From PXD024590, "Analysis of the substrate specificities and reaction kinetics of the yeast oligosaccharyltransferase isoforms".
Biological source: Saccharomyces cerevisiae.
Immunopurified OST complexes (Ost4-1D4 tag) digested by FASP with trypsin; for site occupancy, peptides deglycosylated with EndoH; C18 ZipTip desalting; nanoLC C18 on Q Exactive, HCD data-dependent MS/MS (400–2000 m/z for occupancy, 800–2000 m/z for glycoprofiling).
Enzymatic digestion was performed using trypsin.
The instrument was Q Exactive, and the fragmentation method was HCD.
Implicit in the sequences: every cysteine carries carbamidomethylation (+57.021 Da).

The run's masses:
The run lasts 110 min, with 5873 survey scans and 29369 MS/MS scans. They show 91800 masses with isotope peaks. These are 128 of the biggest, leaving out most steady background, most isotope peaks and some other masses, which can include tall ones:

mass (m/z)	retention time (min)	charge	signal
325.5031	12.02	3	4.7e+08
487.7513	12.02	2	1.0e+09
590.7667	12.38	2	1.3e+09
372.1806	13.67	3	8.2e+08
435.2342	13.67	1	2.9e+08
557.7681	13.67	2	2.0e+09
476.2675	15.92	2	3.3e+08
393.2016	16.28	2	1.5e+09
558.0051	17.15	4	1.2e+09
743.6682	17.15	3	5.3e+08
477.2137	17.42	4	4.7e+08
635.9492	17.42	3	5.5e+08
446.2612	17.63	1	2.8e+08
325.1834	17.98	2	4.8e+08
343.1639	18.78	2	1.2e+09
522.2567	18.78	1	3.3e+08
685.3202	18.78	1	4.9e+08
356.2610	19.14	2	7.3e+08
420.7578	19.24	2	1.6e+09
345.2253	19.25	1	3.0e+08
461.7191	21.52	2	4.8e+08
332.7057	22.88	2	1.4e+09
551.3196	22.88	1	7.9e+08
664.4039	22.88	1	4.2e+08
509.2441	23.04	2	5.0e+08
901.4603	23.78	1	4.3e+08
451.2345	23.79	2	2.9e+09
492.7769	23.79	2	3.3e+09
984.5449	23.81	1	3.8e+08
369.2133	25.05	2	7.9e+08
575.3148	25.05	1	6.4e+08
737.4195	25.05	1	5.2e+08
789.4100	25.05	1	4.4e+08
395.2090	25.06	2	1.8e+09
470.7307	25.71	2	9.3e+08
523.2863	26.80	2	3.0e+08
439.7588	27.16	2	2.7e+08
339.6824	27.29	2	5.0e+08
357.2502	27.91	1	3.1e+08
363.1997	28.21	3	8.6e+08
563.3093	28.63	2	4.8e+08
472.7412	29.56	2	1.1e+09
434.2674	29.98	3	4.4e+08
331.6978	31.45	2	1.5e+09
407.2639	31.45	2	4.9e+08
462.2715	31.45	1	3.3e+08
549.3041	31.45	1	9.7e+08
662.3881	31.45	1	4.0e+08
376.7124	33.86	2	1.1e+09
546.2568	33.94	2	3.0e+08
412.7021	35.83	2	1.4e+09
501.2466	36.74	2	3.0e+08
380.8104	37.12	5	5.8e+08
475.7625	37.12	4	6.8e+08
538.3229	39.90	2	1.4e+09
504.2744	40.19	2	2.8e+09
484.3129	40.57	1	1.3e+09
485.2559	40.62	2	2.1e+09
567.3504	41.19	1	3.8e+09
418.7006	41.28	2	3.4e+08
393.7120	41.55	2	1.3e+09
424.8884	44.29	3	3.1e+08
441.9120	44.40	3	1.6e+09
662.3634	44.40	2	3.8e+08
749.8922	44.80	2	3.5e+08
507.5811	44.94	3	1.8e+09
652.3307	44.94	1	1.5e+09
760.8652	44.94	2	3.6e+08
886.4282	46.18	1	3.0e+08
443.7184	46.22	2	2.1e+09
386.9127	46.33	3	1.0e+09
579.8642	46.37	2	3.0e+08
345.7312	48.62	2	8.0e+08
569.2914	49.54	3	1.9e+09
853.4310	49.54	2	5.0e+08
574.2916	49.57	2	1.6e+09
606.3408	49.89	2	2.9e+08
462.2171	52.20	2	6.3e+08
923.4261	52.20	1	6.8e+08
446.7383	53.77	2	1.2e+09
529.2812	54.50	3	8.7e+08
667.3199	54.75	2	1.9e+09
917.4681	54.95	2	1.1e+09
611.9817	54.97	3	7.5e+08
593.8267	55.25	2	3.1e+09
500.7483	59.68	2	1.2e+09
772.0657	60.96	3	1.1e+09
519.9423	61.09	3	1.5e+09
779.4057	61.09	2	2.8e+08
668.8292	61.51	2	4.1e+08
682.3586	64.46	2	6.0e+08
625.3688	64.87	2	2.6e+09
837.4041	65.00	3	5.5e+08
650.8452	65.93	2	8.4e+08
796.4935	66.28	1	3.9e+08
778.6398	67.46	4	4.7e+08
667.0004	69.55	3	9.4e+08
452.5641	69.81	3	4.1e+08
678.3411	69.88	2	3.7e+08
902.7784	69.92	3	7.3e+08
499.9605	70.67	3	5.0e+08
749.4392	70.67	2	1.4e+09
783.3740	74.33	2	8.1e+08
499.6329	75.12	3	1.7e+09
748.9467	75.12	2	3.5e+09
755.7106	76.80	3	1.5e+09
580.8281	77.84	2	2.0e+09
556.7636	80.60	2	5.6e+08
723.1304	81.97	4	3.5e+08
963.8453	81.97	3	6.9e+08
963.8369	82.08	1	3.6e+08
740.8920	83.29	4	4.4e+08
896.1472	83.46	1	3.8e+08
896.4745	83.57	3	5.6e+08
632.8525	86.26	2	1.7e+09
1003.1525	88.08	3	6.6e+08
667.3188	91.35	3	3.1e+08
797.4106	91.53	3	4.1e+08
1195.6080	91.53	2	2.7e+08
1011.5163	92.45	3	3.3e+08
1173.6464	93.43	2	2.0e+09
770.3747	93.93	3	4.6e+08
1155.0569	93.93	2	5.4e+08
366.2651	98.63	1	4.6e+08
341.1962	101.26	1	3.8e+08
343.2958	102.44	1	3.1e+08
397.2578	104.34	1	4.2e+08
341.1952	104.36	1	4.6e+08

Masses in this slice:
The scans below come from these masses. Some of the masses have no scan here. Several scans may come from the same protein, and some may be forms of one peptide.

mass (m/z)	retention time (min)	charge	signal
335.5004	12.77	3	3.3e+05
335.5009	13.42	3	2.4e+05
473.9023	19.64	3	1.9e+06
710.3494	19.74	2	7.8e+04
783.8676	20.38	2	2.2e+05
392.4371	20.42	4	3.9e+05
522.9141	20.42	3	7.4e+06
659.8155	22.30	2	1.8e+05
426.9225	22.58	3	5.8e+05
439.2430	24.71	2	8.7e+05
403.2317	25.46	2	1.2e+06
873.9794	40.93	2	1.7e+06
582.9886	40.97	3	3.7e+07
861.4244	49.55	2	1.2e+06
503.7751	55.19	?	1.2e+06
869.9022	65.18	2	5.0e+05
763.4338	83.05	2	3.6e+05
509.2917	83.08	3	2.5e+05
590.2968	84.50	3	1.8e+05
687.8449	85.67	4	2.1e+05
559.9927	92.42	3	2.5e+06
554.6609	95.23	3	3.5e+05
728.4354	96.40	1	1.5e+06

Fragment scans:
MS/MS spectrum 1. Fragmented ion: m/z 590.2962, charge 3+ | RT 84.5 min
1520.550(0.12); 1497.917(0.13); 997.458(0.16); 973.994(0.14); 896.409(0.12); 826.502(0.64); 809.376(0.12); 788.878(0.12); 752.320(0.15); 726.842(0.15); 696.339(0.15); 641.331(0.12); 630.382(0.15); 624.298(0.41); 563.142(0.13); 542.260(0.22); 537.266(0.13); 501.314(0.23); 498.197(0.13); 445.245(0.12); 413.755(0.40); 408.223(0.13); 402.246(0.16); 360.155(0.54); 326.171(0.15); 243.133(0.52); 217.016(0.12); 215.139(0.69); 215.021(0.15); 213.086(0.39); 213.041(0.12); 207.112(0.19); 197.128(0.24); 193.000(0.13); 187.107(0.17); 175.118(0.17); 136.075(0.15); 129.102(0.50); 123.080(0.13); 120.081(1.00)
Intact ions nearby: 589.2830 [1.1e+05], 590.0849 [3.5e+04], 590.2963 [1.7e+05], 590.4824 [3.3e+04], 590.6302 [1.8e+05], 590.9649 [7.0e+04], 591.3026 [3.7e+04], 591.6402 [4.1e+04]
Assignments: {"408.223": "y3 +NFK", "537.266": "y4 +E", "624.298": "y5 +S", "809.376": "y7 +NA", "896.409": "y8 +S", "997.458": "y9 +T", "187.107": "b2 +VS", "129.102": "y1-H2O", "641.331": "b6-H2O", "326.171": "int(LPD)", "360.155": "int(PDF)", "120.081": "Imm-F"}
Proposed peptide: VSLPDFITSNASENFK, probable, 90%
Protein: 3-hydroxy-3-methylglutaryl-coenzyme A reductase 1 (HMG1, P12683)

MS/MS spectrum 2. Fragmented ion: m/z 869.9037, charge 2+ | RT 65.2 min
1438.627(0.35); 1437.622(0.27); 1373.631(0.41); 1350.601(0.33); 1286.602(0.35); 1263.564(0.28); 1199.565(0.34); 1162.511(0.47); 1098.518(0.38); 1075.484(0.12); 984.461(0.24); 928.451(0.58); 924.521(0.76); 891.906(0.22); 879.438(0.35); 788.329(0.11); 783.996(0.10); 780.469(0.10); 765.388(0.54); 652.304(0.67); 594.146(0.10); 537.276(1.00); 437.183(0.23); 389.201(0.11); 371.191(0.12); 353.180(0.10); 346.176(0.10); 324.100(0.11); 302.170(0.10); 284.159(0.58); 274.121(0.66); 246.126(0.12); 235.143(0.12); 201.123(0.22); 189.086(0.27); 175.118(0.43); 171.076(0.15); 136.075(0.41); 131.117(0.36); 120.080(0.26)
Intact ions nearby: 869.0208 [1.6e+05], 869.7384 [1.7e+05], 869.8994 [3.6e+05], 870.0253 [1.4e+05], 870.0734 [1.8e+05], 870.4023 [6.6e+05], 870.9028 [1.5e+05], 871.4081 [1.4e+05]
Assignments: {"175.118": "y1 +R", "537.276": "y4 +SFQ", "652.304": "y5 +D", "765.388": "y6 +L", "928.451": "y7 +Y", "1075.484": "y8 +M[Oxidation]", "1162.511": "y9 +S", "1263.564": "y10 +T", "1350.601": "y11 +S", "1437.622": "y12 +S", "189.086": "b2 +ST", "302.170": "b3 +L", "389.201": "b4 +S", "1098.518": "y9-CH4SO", "1199.565": "y10-CH4SO", "1286.602": "y11-CH4SO", "1373.631": "y12-CH4SO", "171.076": "b2-H2O", "284.159": "b3-H2O", "371.191": "b4-H2O", "201.123": "int(LS)", "120.080": "Imm-F", "136.075": "Imm-Y", "1438.627": "y12 isotope"}
Proposed peptide: STLSSTSM[Oxidation]YLDSFQR, confident, 99%
Protein: RNA-binding protein VTS1 (VTS1, Q08831)

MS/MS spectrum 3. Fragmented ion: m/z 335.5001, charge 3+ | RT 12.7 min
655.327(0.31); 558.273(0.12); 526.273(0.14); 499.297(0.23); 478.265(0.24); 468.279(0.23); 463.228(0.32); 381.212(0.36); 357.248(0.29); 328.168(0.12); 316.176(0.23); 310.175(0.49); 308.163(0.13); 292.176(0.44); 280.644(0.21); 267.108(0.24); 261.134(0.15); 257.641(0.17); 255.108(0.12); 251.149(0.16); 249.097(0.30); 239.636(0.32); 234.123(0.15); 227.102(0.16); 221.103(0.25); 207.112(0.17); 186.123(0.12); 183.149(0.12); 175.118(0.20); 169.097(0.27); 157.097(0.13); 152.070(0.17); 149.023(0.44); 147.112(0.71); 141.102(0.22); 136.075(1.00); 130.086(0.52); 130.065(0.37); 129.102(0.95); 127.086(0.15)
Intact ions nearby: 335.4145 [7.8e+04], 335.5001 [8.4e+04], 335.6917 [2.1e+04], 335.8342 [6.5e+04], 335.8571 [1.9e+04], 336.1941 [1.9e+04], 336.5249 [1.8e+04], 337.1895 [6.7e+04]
Assignments: {"147.112": "y1 +K", "310.175": "y2 +Y", "381.212": "y3 +A", "478.265": "y4 +P", "239.636": "y4 2+", "129.102": "y1-H2O", "130.086": "y1-NH3", "463.228": "b4-CH4SO", "255.108": "b4-H2O 2+", "136.075": "Imm-Y"}
Proposed peptide: M[Oxidation]IHEPAYK, confident, 98%
Protein: Fatty aldehyde dehydrogenase HFD1 (HFD1, Q04458)

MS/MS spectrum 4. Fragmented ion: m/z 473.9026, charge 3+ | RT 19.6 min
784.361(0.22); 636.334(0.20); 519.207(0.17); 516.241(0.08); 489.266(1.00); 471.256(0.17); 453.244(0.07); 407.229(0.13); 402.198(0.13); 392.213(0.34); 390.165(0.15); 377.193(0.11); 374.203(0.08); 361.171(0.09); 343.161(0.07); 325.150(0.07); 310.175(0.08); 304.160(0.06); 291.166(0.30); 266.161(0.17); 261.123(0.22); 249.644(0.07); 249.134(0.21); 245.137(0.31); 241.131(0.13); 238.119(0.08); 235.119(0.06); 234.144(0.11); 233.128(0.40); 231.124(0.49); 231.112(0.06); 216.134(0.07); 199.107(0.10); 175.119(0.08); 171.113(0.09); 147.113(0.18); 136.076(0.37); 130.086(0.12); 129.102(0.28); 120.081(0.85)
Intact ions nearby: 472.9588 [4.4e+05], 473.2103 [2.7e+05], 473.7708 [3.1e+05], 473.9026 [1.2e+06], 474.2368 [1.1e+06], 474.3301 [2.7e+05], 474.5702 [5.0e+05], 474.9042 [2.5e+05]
Assignments: {"147.113": "y1 +K", "234.144": "y2 +S", "291.166": "y3 +G", "392.213": "y4 +T", "489.266": "y5 +P", "245.137": "y5 2+", "636.334": "y6 +F", "266.161": "b2 +KH", "784.361": "b6", "129.102": "y1-H2O", "130.086": "y1-NH3", "216.134": "y2-H2O", "374.203": "y4-H2O", "471.256": "y5-H2O", "249.134": "b2-NH3", "171.113": "int(PT-CO)", "199.107": "int(PT)", "233.128": "int(PY-CO)", "235.119": "int(HP)", "261.123": "int(PY)", "343.161": "int(PTGS)", "390.165": "int(PYE)", "519.207": "int(PYEE)", "120.081": "Imm-F", "136.076": "Imm-Y"}
Proposed peptide: KHPYEEFPTGSK, confident, 99%
Protein: RNA-binding protein VTS1 (VTS1, Q08831)

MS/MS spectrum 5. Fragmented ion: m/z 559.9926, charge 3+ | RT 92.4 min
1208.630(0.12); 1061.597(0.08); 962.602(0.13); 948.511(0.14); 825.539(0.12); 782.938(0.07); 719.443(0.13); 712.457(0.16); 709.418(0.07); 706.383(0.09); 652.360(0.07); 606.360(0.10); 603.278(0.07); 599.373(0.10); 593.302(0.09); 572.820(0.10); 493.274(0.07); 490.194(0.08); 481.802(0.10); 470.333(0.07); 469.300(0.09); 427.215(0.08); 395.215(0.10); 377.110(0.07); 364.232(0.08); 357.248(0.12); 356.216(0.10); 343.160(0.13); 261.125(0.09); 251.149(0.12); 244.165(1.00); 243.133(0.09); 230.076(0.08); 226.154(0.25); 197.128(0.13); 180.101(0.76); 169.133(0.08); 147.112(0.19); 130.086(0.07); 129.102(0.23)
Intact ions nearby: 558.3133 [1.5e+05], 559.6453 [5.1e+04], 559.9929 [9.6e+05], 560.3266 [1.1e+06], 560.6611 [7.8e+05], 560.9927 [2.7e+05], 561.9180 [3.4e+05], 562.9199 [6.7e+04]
Assignments: {"147.112": "y1 +K", "244.165": "y2 +P", "357.248": "y3 +L", "470.333": "y4 +I", "599.373": "y5 +E", "712.457": "y6 +I", "825.539": "y7 +L", "962.602": "y8 +H", "481.802": "y8 2+", "709.418": "y12 2+", "782.938": "y13 2+ +M[Oxidation]", "261.125": "b2 +LM[Oxidation]", "490.194": "b4 +ND", "603.278": "b5 +I", "427.215": "b7 2+ +LH", "1208.630": "b10 +LIE", "129.102": "y1-H2O", "130.086": "y1-NH3", "226.154": "y2-H2O", "197.128": "b2-CH4SO", "652.360": "b11-H2O 2+", "230.076": "int(ND)", "243.133": "int(IE)", "251.149": "int(LH)", "343.160": "int(NDI)", "356.216": "int(LIE)", "364.232": "int(ILH)", "377.110": "int(M[Oxidation]ND)", "469.300": "int(LIEI)", "493.274": "int(HLIE)"}
Proposed peptide: LM[Oxidation]NDILHLIEILPK, confident, 99%
Protein: Fatty aldehyde dehydrogenase HFD1 (HFD1, Q04458)

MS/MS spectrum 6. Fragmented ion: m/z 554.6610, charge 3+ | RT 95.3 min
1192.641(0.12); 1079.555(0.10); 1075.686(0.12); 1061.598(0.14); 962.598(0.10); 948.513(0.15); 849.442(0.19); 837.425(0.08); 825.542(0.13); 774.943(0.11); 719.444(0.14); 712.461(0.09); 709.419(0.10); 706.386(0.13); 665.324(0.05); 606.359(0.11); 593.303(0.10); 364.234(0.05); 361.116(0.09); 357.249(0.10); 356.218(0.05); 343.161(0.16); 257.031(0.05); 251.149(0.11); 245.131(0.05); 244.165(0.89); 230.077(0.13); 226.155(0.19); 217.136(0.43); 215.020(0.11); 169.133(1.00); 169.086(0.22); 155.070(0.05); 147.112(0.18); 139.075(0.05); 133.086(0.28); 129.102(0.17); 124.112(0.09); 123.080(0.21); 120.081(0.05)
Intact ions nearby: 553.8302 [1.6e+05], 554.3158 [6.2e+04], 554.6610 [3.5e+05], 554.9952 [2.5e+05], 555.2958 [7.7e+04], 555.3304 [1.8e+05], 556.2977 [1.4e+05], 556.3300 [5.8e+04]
Against scan 5, the neutral mass is about 15.99 Da lighter. Shared peaks include scan 5's y1, y2, y3, y6, y7, y8 and y12 2+. Moved by the same mass, divided by the ion's charge: scan 5's b2 to 245.131, b10 to 1192.641, y13 2+ to 774.943.
Assignments: {"147.112": "y1 +K", "244.165": "y2 +P", "357.249": "y3 +L", "712.461": "y6 +IEI", "825.542": "y7 +L", "962.598": "y8 +H", "1075.686": "y9 +L", "709.419": "y12 2+ +NDI", "774.943": "y13 2+ +M", "245.131": "b2 +LM", "837.425": "b7", "1192.641": "b10 +LIE", "129.102": "y1-H2O", "226.155": "y2-H2O", "217.136": "a2", "343.161": "int(NDI)", "356.218": "int(LIE)", "361.116": "int(MND)", "364.234": "int(ILH)"}
Proposed peptide: LMNDILHLIEILPK, confident, 99%
Protein: Fatty aldehyde dehydrogenase HFD1 (HFD1, Q04458)

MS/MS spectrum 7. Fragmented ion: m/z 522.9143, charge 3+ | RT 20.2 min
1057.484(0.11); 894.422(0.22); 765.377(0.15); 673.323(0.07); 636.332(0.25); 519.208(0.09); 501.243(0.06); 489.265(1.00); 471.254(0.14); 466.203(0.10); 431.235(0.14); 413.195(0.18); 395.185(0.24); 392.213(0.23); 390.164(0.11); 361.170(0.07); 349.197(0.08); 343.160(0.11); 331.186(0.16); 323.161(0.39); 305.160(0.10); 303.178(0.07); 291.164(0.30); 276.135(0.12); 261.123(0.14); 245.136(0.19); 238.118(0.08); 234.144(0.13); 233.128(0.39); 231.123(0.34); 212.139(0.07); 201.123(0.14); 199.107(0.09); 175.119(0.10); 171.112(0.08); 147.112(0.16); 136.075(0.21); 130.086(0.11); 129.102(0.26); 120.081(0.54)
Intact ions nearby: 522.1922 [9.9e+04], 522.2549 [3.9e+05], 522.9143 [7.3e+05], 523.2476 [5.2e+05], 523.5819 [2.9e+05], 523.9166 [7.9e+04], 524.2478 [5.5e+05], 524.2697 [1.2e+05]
Relative to scan 4, the neutral mass is about 147.04 Da heavier. Shared peaks include scan 4's y1, y2, y3, y4, y5, y5 2+ and y6. Moved by the same mass: that scan's b2 to 413.195 (b3 here).
Assignments: {"147.112": "y1 +K", "234.144": "y2 +S", "291.164": "y3 +G", "392.213": "y4 +T", "489.265": "y5 +P", "245.136": "y5 2+", "636.332": "y6 +F", "765.377": "y7 +E", "894.422": "y8 +E", "1057.484": "y9 +Y", "276.135": "b2 +M[Oxidation]K", "413.195": "b3 +H", "466.203": "b7 2+", "129.102": "y1-H2O", "130.086": "y1-NH3", "471.254": "y5-H2O", "212.139": "b2-CH4SO", "349.197": "b3-CH4SO", "395.185": "b3-H2O", "171.112": "int(PT-CO)", "199.107": "int(PT)", "233.128": "int(PY-CO)", "261.123": "int(PY)", "343.160": "int(PTGS)", "390.164": "int(PYE)", "519.208": "int(PYEE)", "120.081": "Imm-F", "136.075": "Imm-Y"}
Proposed peptide: M[Oxidation]KHPYEEFPTGSK, confident, 99%
Protein: RNA-binding protein VTS1 (VTS1, Q08831)

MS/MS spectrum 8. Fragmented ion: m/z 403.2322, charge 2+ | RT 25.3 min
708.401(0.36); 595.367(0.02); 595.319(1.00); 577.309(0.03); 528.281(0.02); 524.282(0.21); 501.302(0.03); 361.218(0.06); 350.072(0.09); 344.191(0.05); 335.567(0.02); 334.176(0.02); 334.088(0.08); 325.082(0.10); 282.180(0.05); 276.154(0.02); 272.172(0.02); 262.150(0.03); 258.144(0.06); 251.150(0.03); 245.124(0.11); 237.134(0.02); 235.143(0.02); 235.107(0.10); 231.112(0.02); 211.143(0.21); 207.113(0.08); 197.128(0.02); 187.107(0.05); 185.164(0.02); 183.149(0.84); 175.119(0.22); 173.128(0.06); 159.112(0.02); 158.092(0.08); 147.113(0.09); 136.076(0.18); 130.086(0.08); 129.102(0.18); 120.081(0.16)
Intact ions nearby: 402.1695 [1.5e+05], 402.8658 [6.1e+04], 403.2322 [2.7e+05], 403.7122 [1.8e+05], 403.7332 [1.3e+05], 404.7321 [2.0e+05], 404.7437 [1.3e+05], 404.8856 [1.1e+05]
Assignments: {"175.119": "y1 +R", "262.150": "y2 +S", "361.218": "y3 +V", "524.282": "y4 +Y", "595.319": "y5 +A", "708.401": "y6 +I", "211.143": "b2 +PI", "282.180": "b3 +A", "158.092": "y1-NH3", "245.124": "y2-NH3", "344.191": "y3-NH3", "577.309": "y5-H2O", "183.149": "a2", "159.112": "int(VS-CO)", "187.107": "int(VS)", "207.113": "int(AY-CO)", "235.107": "int(AY)", "334.176": "int(AYV)", "136.076": "Imm-Y"}
Proposed peptide: PIAYVSR, confident, 99%
Protein: 3-hydroxy-3-methylglutaryl-coenzyme A reductase 1 (HMG1, P12683)

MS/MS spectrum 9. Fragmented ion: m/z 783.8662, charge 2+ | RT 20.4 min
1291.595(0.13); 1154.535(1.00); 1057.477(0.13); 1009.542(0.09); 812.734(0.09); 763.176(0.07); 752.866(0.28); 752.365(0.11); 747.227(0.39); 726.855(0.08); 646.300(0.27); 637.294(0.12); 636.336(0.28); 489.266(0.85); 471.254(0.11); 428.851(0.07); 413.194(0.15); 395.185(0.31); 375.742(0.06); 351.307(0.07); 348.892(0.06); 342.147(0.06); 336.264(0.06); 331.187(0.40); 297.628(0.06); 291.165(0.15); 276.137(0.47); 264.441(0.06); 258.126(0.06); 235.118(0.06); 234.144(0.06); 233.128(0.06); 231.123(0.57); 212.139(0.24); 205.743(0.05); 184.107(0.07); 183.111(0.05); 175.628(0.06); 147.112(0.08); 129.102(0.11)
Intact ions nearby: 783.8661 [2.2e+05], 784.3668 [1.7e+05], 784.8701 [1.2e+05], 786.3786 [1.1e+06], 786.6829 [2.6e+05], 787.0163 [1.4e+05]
The same neutral mass as scan 7, in a different charge state and at about the same time. The peaks in common include scan 7's b2, b3, y1, y2, y3, y5, y6 and y9.
Assignments: {"147.112": "y1 +K", "234.144": "y2 +S", "291.165": "y3 +G", "489.266": "y5 +PT", "636.336": "y6 +F", "1057.477": "y9 +YEE", "1154.535": "y10 +P", "1291.595": "y11 +H", "646.300": "y11 2+", "276.137": "b2 +M[Oxidation]K", "413.194": "b3 +H", "129.102": "y1-H2O", "471.254": "y5-H2O", "637.294": "y11-H2O 2+", "212.139": "b2-CH4SO", "258.126": "b2-H2O", "395.185": "b3-H2O", "235.118": "int(HP)"}
Proposed peptide: M[Oxidation]KHPYEEFPTGSK, confident, 99%
Protein: RNA-binding protein VTS1 (VTS1, Q08831)

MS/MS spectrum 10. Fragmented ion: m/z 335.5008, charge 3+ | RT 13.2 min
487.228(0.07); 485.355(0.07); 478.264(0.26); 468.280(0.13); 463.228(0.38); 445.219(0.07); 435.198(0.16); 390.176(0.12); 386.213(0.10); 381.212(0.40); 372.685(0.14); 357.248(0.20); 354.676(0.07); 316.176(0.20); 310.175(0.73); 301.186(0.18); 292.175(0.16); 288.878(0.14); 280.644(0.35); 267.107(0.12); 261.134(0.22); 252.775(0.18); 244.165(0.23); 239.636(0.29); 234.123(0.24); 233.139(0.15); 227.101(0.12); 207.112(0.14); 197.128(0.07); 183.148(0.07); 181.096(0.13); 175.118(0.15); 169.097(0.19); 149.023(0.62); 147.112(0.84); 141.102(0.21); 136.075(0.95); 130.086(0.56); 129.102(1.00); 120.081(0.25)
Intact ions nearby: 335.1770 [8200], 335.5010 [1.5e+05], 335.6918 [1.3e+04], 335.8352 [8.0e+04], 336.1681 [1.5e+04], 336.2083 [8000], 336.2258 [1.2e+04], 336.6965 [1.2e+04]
Same precursor as scan 3. Shared peaks include scan 3's y1, y2, y3, y4 and y4 2+.
Assignments: {"147.112": "y1 +K", "310.175": "y2 +Y", "381.212": "y3 +A", "478.264": "y4 +P", "239.636": "y4 2+", "372.685": "y6 2+ +HE", "129.102": "y1-H2O", "130.086": "y1-NH3", "197.128": "b2-CH4SO", "463.228": "b4-CH4SO", "435.198": "int(HEPA)", "136.075": "Imm-Y"}
Proposed peptide: M[Oxidation]IHEPAYK, confident, 99%
Protein: Fatty aldehyde dehydrogenase HFD1 (HFD1, Q04458)

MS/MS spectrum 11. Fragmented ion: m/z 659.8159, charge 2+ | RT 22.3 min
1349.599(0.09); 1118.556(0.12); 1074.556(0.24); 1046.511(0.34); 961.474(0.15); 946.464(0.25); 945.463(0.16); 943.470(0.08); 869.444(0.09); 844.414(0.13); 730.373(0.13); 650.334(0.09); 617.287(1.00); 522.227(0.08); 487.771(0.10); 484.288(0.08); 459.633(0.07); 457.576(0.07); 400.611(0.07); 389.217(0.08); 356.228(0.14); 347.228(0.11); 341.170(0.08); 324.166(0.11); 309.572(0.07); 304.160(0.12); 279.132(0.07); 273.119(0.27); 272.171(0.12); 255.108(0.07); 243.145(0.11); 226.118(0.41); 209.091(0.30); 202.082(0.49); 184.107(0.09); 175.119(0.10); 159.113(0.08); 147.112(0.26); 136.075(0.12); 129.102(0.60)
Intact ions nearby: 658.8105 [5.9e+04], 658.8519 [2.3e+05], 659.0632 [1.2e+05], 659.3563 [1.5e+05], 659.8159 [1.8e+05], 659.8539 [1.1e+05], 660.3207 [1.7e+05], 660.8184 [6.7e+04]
Assignments: {"175.119": "y1 +R", "304.160": "y2 +E", "617.287": "y5 +PSE", "730.373": "y6 +L", "844.414": "y7 +N", "945.463": "y8 +T", "1046.511": "y9 +T", "202.082": "b2 +NS", "273.119": "b3 +A", "255.108": "b3-H2O"}
Proposed peptide: NSATTNLPSEER, confident, 99%
Protein: AP-1-like transcription factor YAP4 (CIN5, P40917)

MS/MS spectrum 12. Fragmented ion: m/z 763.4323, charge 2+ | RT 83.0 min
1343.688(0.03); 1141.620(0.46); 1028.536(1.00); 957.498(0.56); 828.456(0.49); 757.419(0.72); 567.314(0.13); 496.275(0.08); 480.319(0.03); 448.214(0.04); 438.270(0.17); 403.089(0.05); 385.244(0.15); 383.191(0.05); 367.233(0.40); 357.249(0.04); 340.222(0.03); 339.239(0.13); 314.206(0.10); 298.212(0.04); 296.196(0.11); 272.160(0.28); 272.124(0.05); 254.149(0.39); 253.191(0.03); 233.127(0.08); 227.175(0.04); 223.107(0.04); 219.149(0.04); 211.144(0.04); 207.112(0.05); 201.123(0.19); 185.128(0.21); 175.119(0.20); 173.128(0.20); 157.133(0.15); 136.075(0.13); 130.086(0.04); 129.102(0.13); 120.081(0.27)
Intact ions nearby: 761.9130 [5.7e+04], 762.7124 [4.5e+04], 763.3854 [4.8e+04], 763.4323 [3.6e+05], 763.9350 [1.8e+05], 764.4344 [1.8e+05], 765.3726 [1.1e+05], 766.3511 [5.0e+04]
Assignments: {"175.119": "y1 +R", "448.214": "y4 +ASD", "757.419": "y7 +PVL", "828.456": "y8 +A", "957.498": "y9 +E", "1028.536": "y10 +A", "1141.620": "y11 +L", "185.128": "b2 +AL", "272.160": "b3 +S", "385.244": "b4 +I", "254.149": "b3-H2O", "367.233": "b4-H2O", "480.319": "b5-H2O", "157.133": "a2", "357.249": "a4", "173.128": "int(LS-CO)", "201.123": "int(LS)", "227.175": "int(IL)", "272.124": "int(AEA)", "296.196": "int(LSI-H2O)", "298.212": "int(ILA)", "314.206": "int(LSI)"}
Proposed peptide: ALSILAEAPVLASDR, confident, 99%
Protein: 3-hydroxy-3-methylglutaryl-coenzyme A reductase 1 (HMG1, P12683)

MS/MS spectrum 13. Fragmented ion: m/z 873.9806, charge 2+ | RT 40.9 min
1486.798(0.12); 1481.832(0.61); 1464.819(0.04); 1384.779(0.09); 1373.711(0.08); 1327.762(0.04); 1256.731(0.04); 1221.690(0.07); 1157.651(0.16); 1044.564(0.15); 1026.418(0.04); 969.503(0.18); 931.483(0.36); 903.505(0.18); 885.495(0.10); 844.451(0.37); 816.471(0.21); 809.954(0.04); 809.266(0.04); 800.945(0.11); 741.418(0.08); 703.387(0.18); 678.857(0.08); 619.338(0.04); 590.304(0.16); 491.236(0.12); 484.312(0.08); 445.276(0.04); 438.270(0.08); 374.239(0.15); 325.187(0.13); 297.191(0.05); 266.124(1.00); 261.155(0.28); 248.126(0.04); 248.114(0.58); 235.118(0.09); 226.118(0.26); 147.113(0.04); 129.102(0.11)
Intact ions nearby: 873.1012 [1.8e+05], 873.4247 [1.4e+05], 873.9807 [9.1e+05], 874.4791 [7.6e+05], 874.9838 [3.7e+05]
Assignments: {"147.113": "y1 +K", "261.155": "y2 +N", "374.239": "y3 +I", "445.276": "y4 +A", "619.338": "y6 +SS", "844.451": "y8 +PQ", "931.483": "y9 +S", "1044.564": "y10 +L", "1157.651": "y11 +L", "1327.762": "y13 +AV", "1384.779": "y14 +G", "1481.832": "y15 +P", "741.418": "y15 2+", "809.954": "y16 2+ +H", "266.124": "b3 +GAH", "491.236": "b6 +PGA", "590.304": "b7 +V", "703.387": "b8 +L", "816.471": "b9 +L", "903.505": "b10 +S", "1373.711": "b15", "1486.798": "b16 +I", "129.102": "y1-H2O", "800.945": "y16-H2O 2+", "248.114": "b3-H2O", "885.495": "b10-H2O", "226.118": "int(PQ)", "235.118": "int(HP)", "325.187": "int(PGAV)", "438.270": "int(PGAVL)"}
Proposed peptide: GAHPGAVLLSPQSSAINK, confident, 99%
Protein: RNA-binding protein VTS1 (VTS1, Q08831)

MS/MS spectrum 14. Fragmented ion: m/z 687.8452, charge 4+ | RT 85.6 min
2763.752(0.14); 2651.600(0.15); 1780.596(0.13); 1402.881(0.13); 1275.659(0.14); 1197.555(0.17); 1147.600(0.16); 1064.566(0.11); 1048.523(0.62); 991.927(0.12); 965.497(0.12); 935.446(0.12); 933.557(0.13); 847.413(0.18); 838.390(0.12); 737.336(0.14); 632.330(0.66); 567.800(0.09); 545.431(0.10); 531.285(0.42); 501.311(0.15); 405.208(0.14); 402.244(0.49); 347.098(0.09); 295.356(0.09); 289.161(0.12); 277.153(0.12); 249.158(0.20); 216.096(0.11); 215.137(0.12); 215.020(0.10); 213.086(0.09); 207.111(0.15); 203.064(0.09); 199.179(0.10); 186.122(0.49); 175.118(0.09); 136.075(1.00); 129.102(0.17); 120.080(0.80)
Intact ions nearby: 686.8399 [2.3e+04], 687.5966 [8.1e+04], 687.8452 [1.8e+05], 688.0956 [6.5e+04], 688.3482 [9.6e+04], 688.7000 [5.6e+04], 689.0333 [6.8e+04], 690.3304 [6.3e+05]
Assignments: {"175.118": "y1 +R", "289.161": "y2 +N", "402.244": "y3 +I", "531.285": "y4 +E", "632.330": "y5 +T", "847.413": "y7 +SQ", "737.336": "b6", "838.390": "b7 +T", "935.446": "b8 +P", "1048.523": "b9 +L", "1147.600": "b10 +V", "1275.659": "b11 +Q", "199.179": "a2", "203.064": "int(SD)", "216.096": "int(SQ)", "249.158": "int(YI-CO)", "277.153": "int(YI)", "405.208": "int(QYI)", "120.080": "Imm-F", "136.075": "Imm-Y"}
Proposed peptide: IIEEHDTPLVQYIFSDSQTEINR isolated at M+1, confident, 99%
Protein: Fatty aldehyde dehydrogenase HFD1 (HFD1, Q04458)

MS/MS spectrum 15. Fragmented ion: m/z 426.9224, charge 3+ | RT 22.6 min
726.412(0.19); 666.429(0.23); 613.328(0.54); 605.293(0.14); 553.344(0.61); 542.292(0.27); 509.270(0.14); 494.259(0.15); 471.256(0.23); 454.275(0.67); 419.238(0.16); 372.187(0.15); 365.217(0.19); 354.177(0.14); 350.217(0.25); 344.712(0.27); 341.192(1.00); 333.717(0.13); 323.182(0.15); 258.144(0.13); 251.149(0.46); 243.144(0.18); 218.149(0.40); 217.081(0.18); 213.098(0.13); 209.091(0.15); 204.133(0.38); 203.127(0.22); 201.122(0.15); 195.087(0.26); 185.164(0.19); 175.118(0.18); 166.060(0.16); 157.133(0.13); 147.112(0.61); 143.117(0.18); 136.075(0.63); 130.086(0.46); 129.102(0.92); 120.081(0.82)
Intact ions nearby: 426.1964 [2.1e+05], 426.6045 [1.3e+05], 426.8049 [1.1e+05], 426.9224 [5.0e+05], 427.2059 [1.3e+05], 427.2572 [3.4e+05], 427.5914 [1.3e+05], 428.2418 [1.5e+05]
Assignments: {"147.112": "y1 +K", "204.133": "y2 +G", "341.192": "y3 +H", "454.275": "y4 +I", "553.344": "y5 +V", "666.429": "y6 +L", "333.717": "y6 2+", "243.144": "b2 +NK", "372.187": "b3 +E", "471.256": "b4 +V", "542.292": "b5 +A", "613.328": "b6 +A", "726.412": "b7 +L", "129.102": "y1-H2O", "130.086": "y1-NH3", "323.182": "y3-H2O", "354.177": "b3-H2O", "195.087": "int(HG)", "251.149": "int(IH)", "258.144": "int(KE)", "350.217": "int(VIH)"}
Proposed peptide: NKEVAALVIHGK, confident, 99%
Protein: 3-hydroxy-3-methylglutaryl-coenzyme A reductase 1 (HMG1, P12683)

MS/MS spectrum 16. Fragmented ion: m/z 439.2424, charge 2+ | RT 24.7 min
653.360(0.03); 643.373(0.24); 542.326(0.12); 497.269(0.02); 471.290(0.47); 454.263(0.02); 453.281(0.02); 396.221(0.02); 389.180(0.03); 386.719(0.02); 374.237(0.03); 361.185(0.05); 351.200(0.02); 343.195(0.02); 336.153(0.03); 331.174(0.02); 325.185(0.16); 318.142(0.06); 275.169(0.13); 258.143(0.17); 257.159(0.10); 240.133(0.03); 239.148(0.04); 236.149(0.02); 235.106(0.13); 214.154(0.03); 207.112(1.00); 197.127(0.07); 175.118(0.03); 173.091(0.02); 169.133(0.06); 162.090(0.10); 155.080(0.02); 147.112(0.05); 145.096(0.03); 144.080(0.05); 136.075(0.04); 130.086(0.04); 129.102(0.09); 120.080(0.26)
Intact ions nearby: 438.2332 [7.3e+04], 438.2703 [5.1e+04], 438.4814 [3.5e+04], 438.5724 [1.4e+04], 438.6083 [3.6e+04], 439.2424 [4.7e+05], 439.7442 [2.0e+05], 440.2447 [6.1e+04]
Assignments: {"147.112": "y1 +K", "275.169": "y2 +Q", "374.237": "y3 +V", "471.290": "y4 +P", "236.149": "y4 2+", "542.326": "y5 +A", "643.373": "y6 +T", "235.106": "b2 +SF", "336.153": "b3 +T", "129.102": "y1-H2O", "130.086": "y1-NH3", "257.159": "y2-H2O", "258.143": "y2-NH3", "453.281": "y4-H2O", "454.263": "y4-NH3", "386.719": "y7-H2O 2+", "318.142": "b3-H2O", "389.180": "b4-H2O", "207.112": "a2", "145.096": "int(TA-CO)", "155.080": "int(TA-H2O)", "169.133": "int(PV-CO)", "173.091": "int(TA)", "197.127": "int(PV)", "325.185": "int(PVQ)", "396.221": "int(APVQ)", "120.080": "Imm-F"}
Proposed peptide: SFTAPVQK, confident, 99%
Protein: 3-hydroxy-3-methylglutaryl-coenzyme A reductase 1 (HMG1, P12683)

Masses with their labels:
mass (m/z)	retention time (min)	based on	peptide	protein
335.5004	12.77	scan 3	M[Oxidation]IHEPAYK	HFD1
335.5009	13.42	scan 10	M[Oxidation]IHEPAYK	HFD1
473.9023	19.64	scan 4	KHPYEEFPTGSK	VTS1
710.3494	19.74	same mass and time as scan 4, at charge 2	KHPYEEFPTGSK	VTS1
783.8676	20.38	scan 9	M[Oxidation]KHPYEEFPTGSK	VTS1
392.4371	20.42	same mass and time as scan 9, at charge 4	M[Oxidation]KHPYEEFPTGSK	VTS1
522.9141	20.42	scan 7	M[Oxidation]KHPYEEFPTGSK	VTS1
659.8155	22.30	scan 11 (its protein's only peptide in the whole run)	NSATTNLPSEER	CIN5 (rests on one peptide)
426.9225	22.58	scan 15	NKEVAALVIHGK	HMG1
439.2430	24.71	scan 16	SFTAPVQK	HMG1
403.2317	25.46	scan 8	PIAYVSR	HMG1
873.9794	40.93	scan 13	GAHPGAVLLSPQSSAINK	VTS1
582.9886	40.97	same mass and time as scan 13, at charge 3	GAHPGAVLLSPQSSAINK	VTS1
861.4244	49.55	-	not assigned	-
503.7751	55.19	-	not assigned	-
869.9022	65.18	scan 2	STLSSTSM[Oxidation]YLDSFQR	VTS1
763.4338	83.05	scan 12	ALSILAEAPVLASDR	HMG1
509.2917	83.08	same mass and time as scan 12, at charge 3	ALSILAEAPVLASDR	HMG1
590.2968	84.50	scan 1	VSLPDFITSNASENFK	HMG1
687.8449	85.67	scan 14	IIEEHDTPLVQYIFSDSQTEINR isolated at M+1	HFD1
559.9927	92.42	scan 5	LM[Oxidation]NDILHLIEILPK	HFD1
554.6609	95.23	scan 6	LMNDILHLIEILPK	HFD1
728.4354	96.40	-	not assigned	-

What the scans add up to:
- Scans 1, 8, 12, 15 and 16: 5 peptides of 3-hydroxy-3-methylglutaryl-coenzyme A reductase 1 (HMG1, P12683). These scans cover residues 14-20, 443-458, 542-549, 618-629 and 652-666 of its 1054 residues.
- Scans 2, 4, 7, 9 and 13: 4 peptides of RNA-binding protein VTS1 (VTS1, Q08831). These scans cover residues 1-13, 21-38 and 134-148 of its 523 residues.
- Scans 3, 5, 6, 10 and 14: 3 peptides of Fatty aldehyde dehydrogenase HFD1 (HFD1, Q04458). These scans cover residues 90-103, 313-320 and 390-412 of its 532 residues.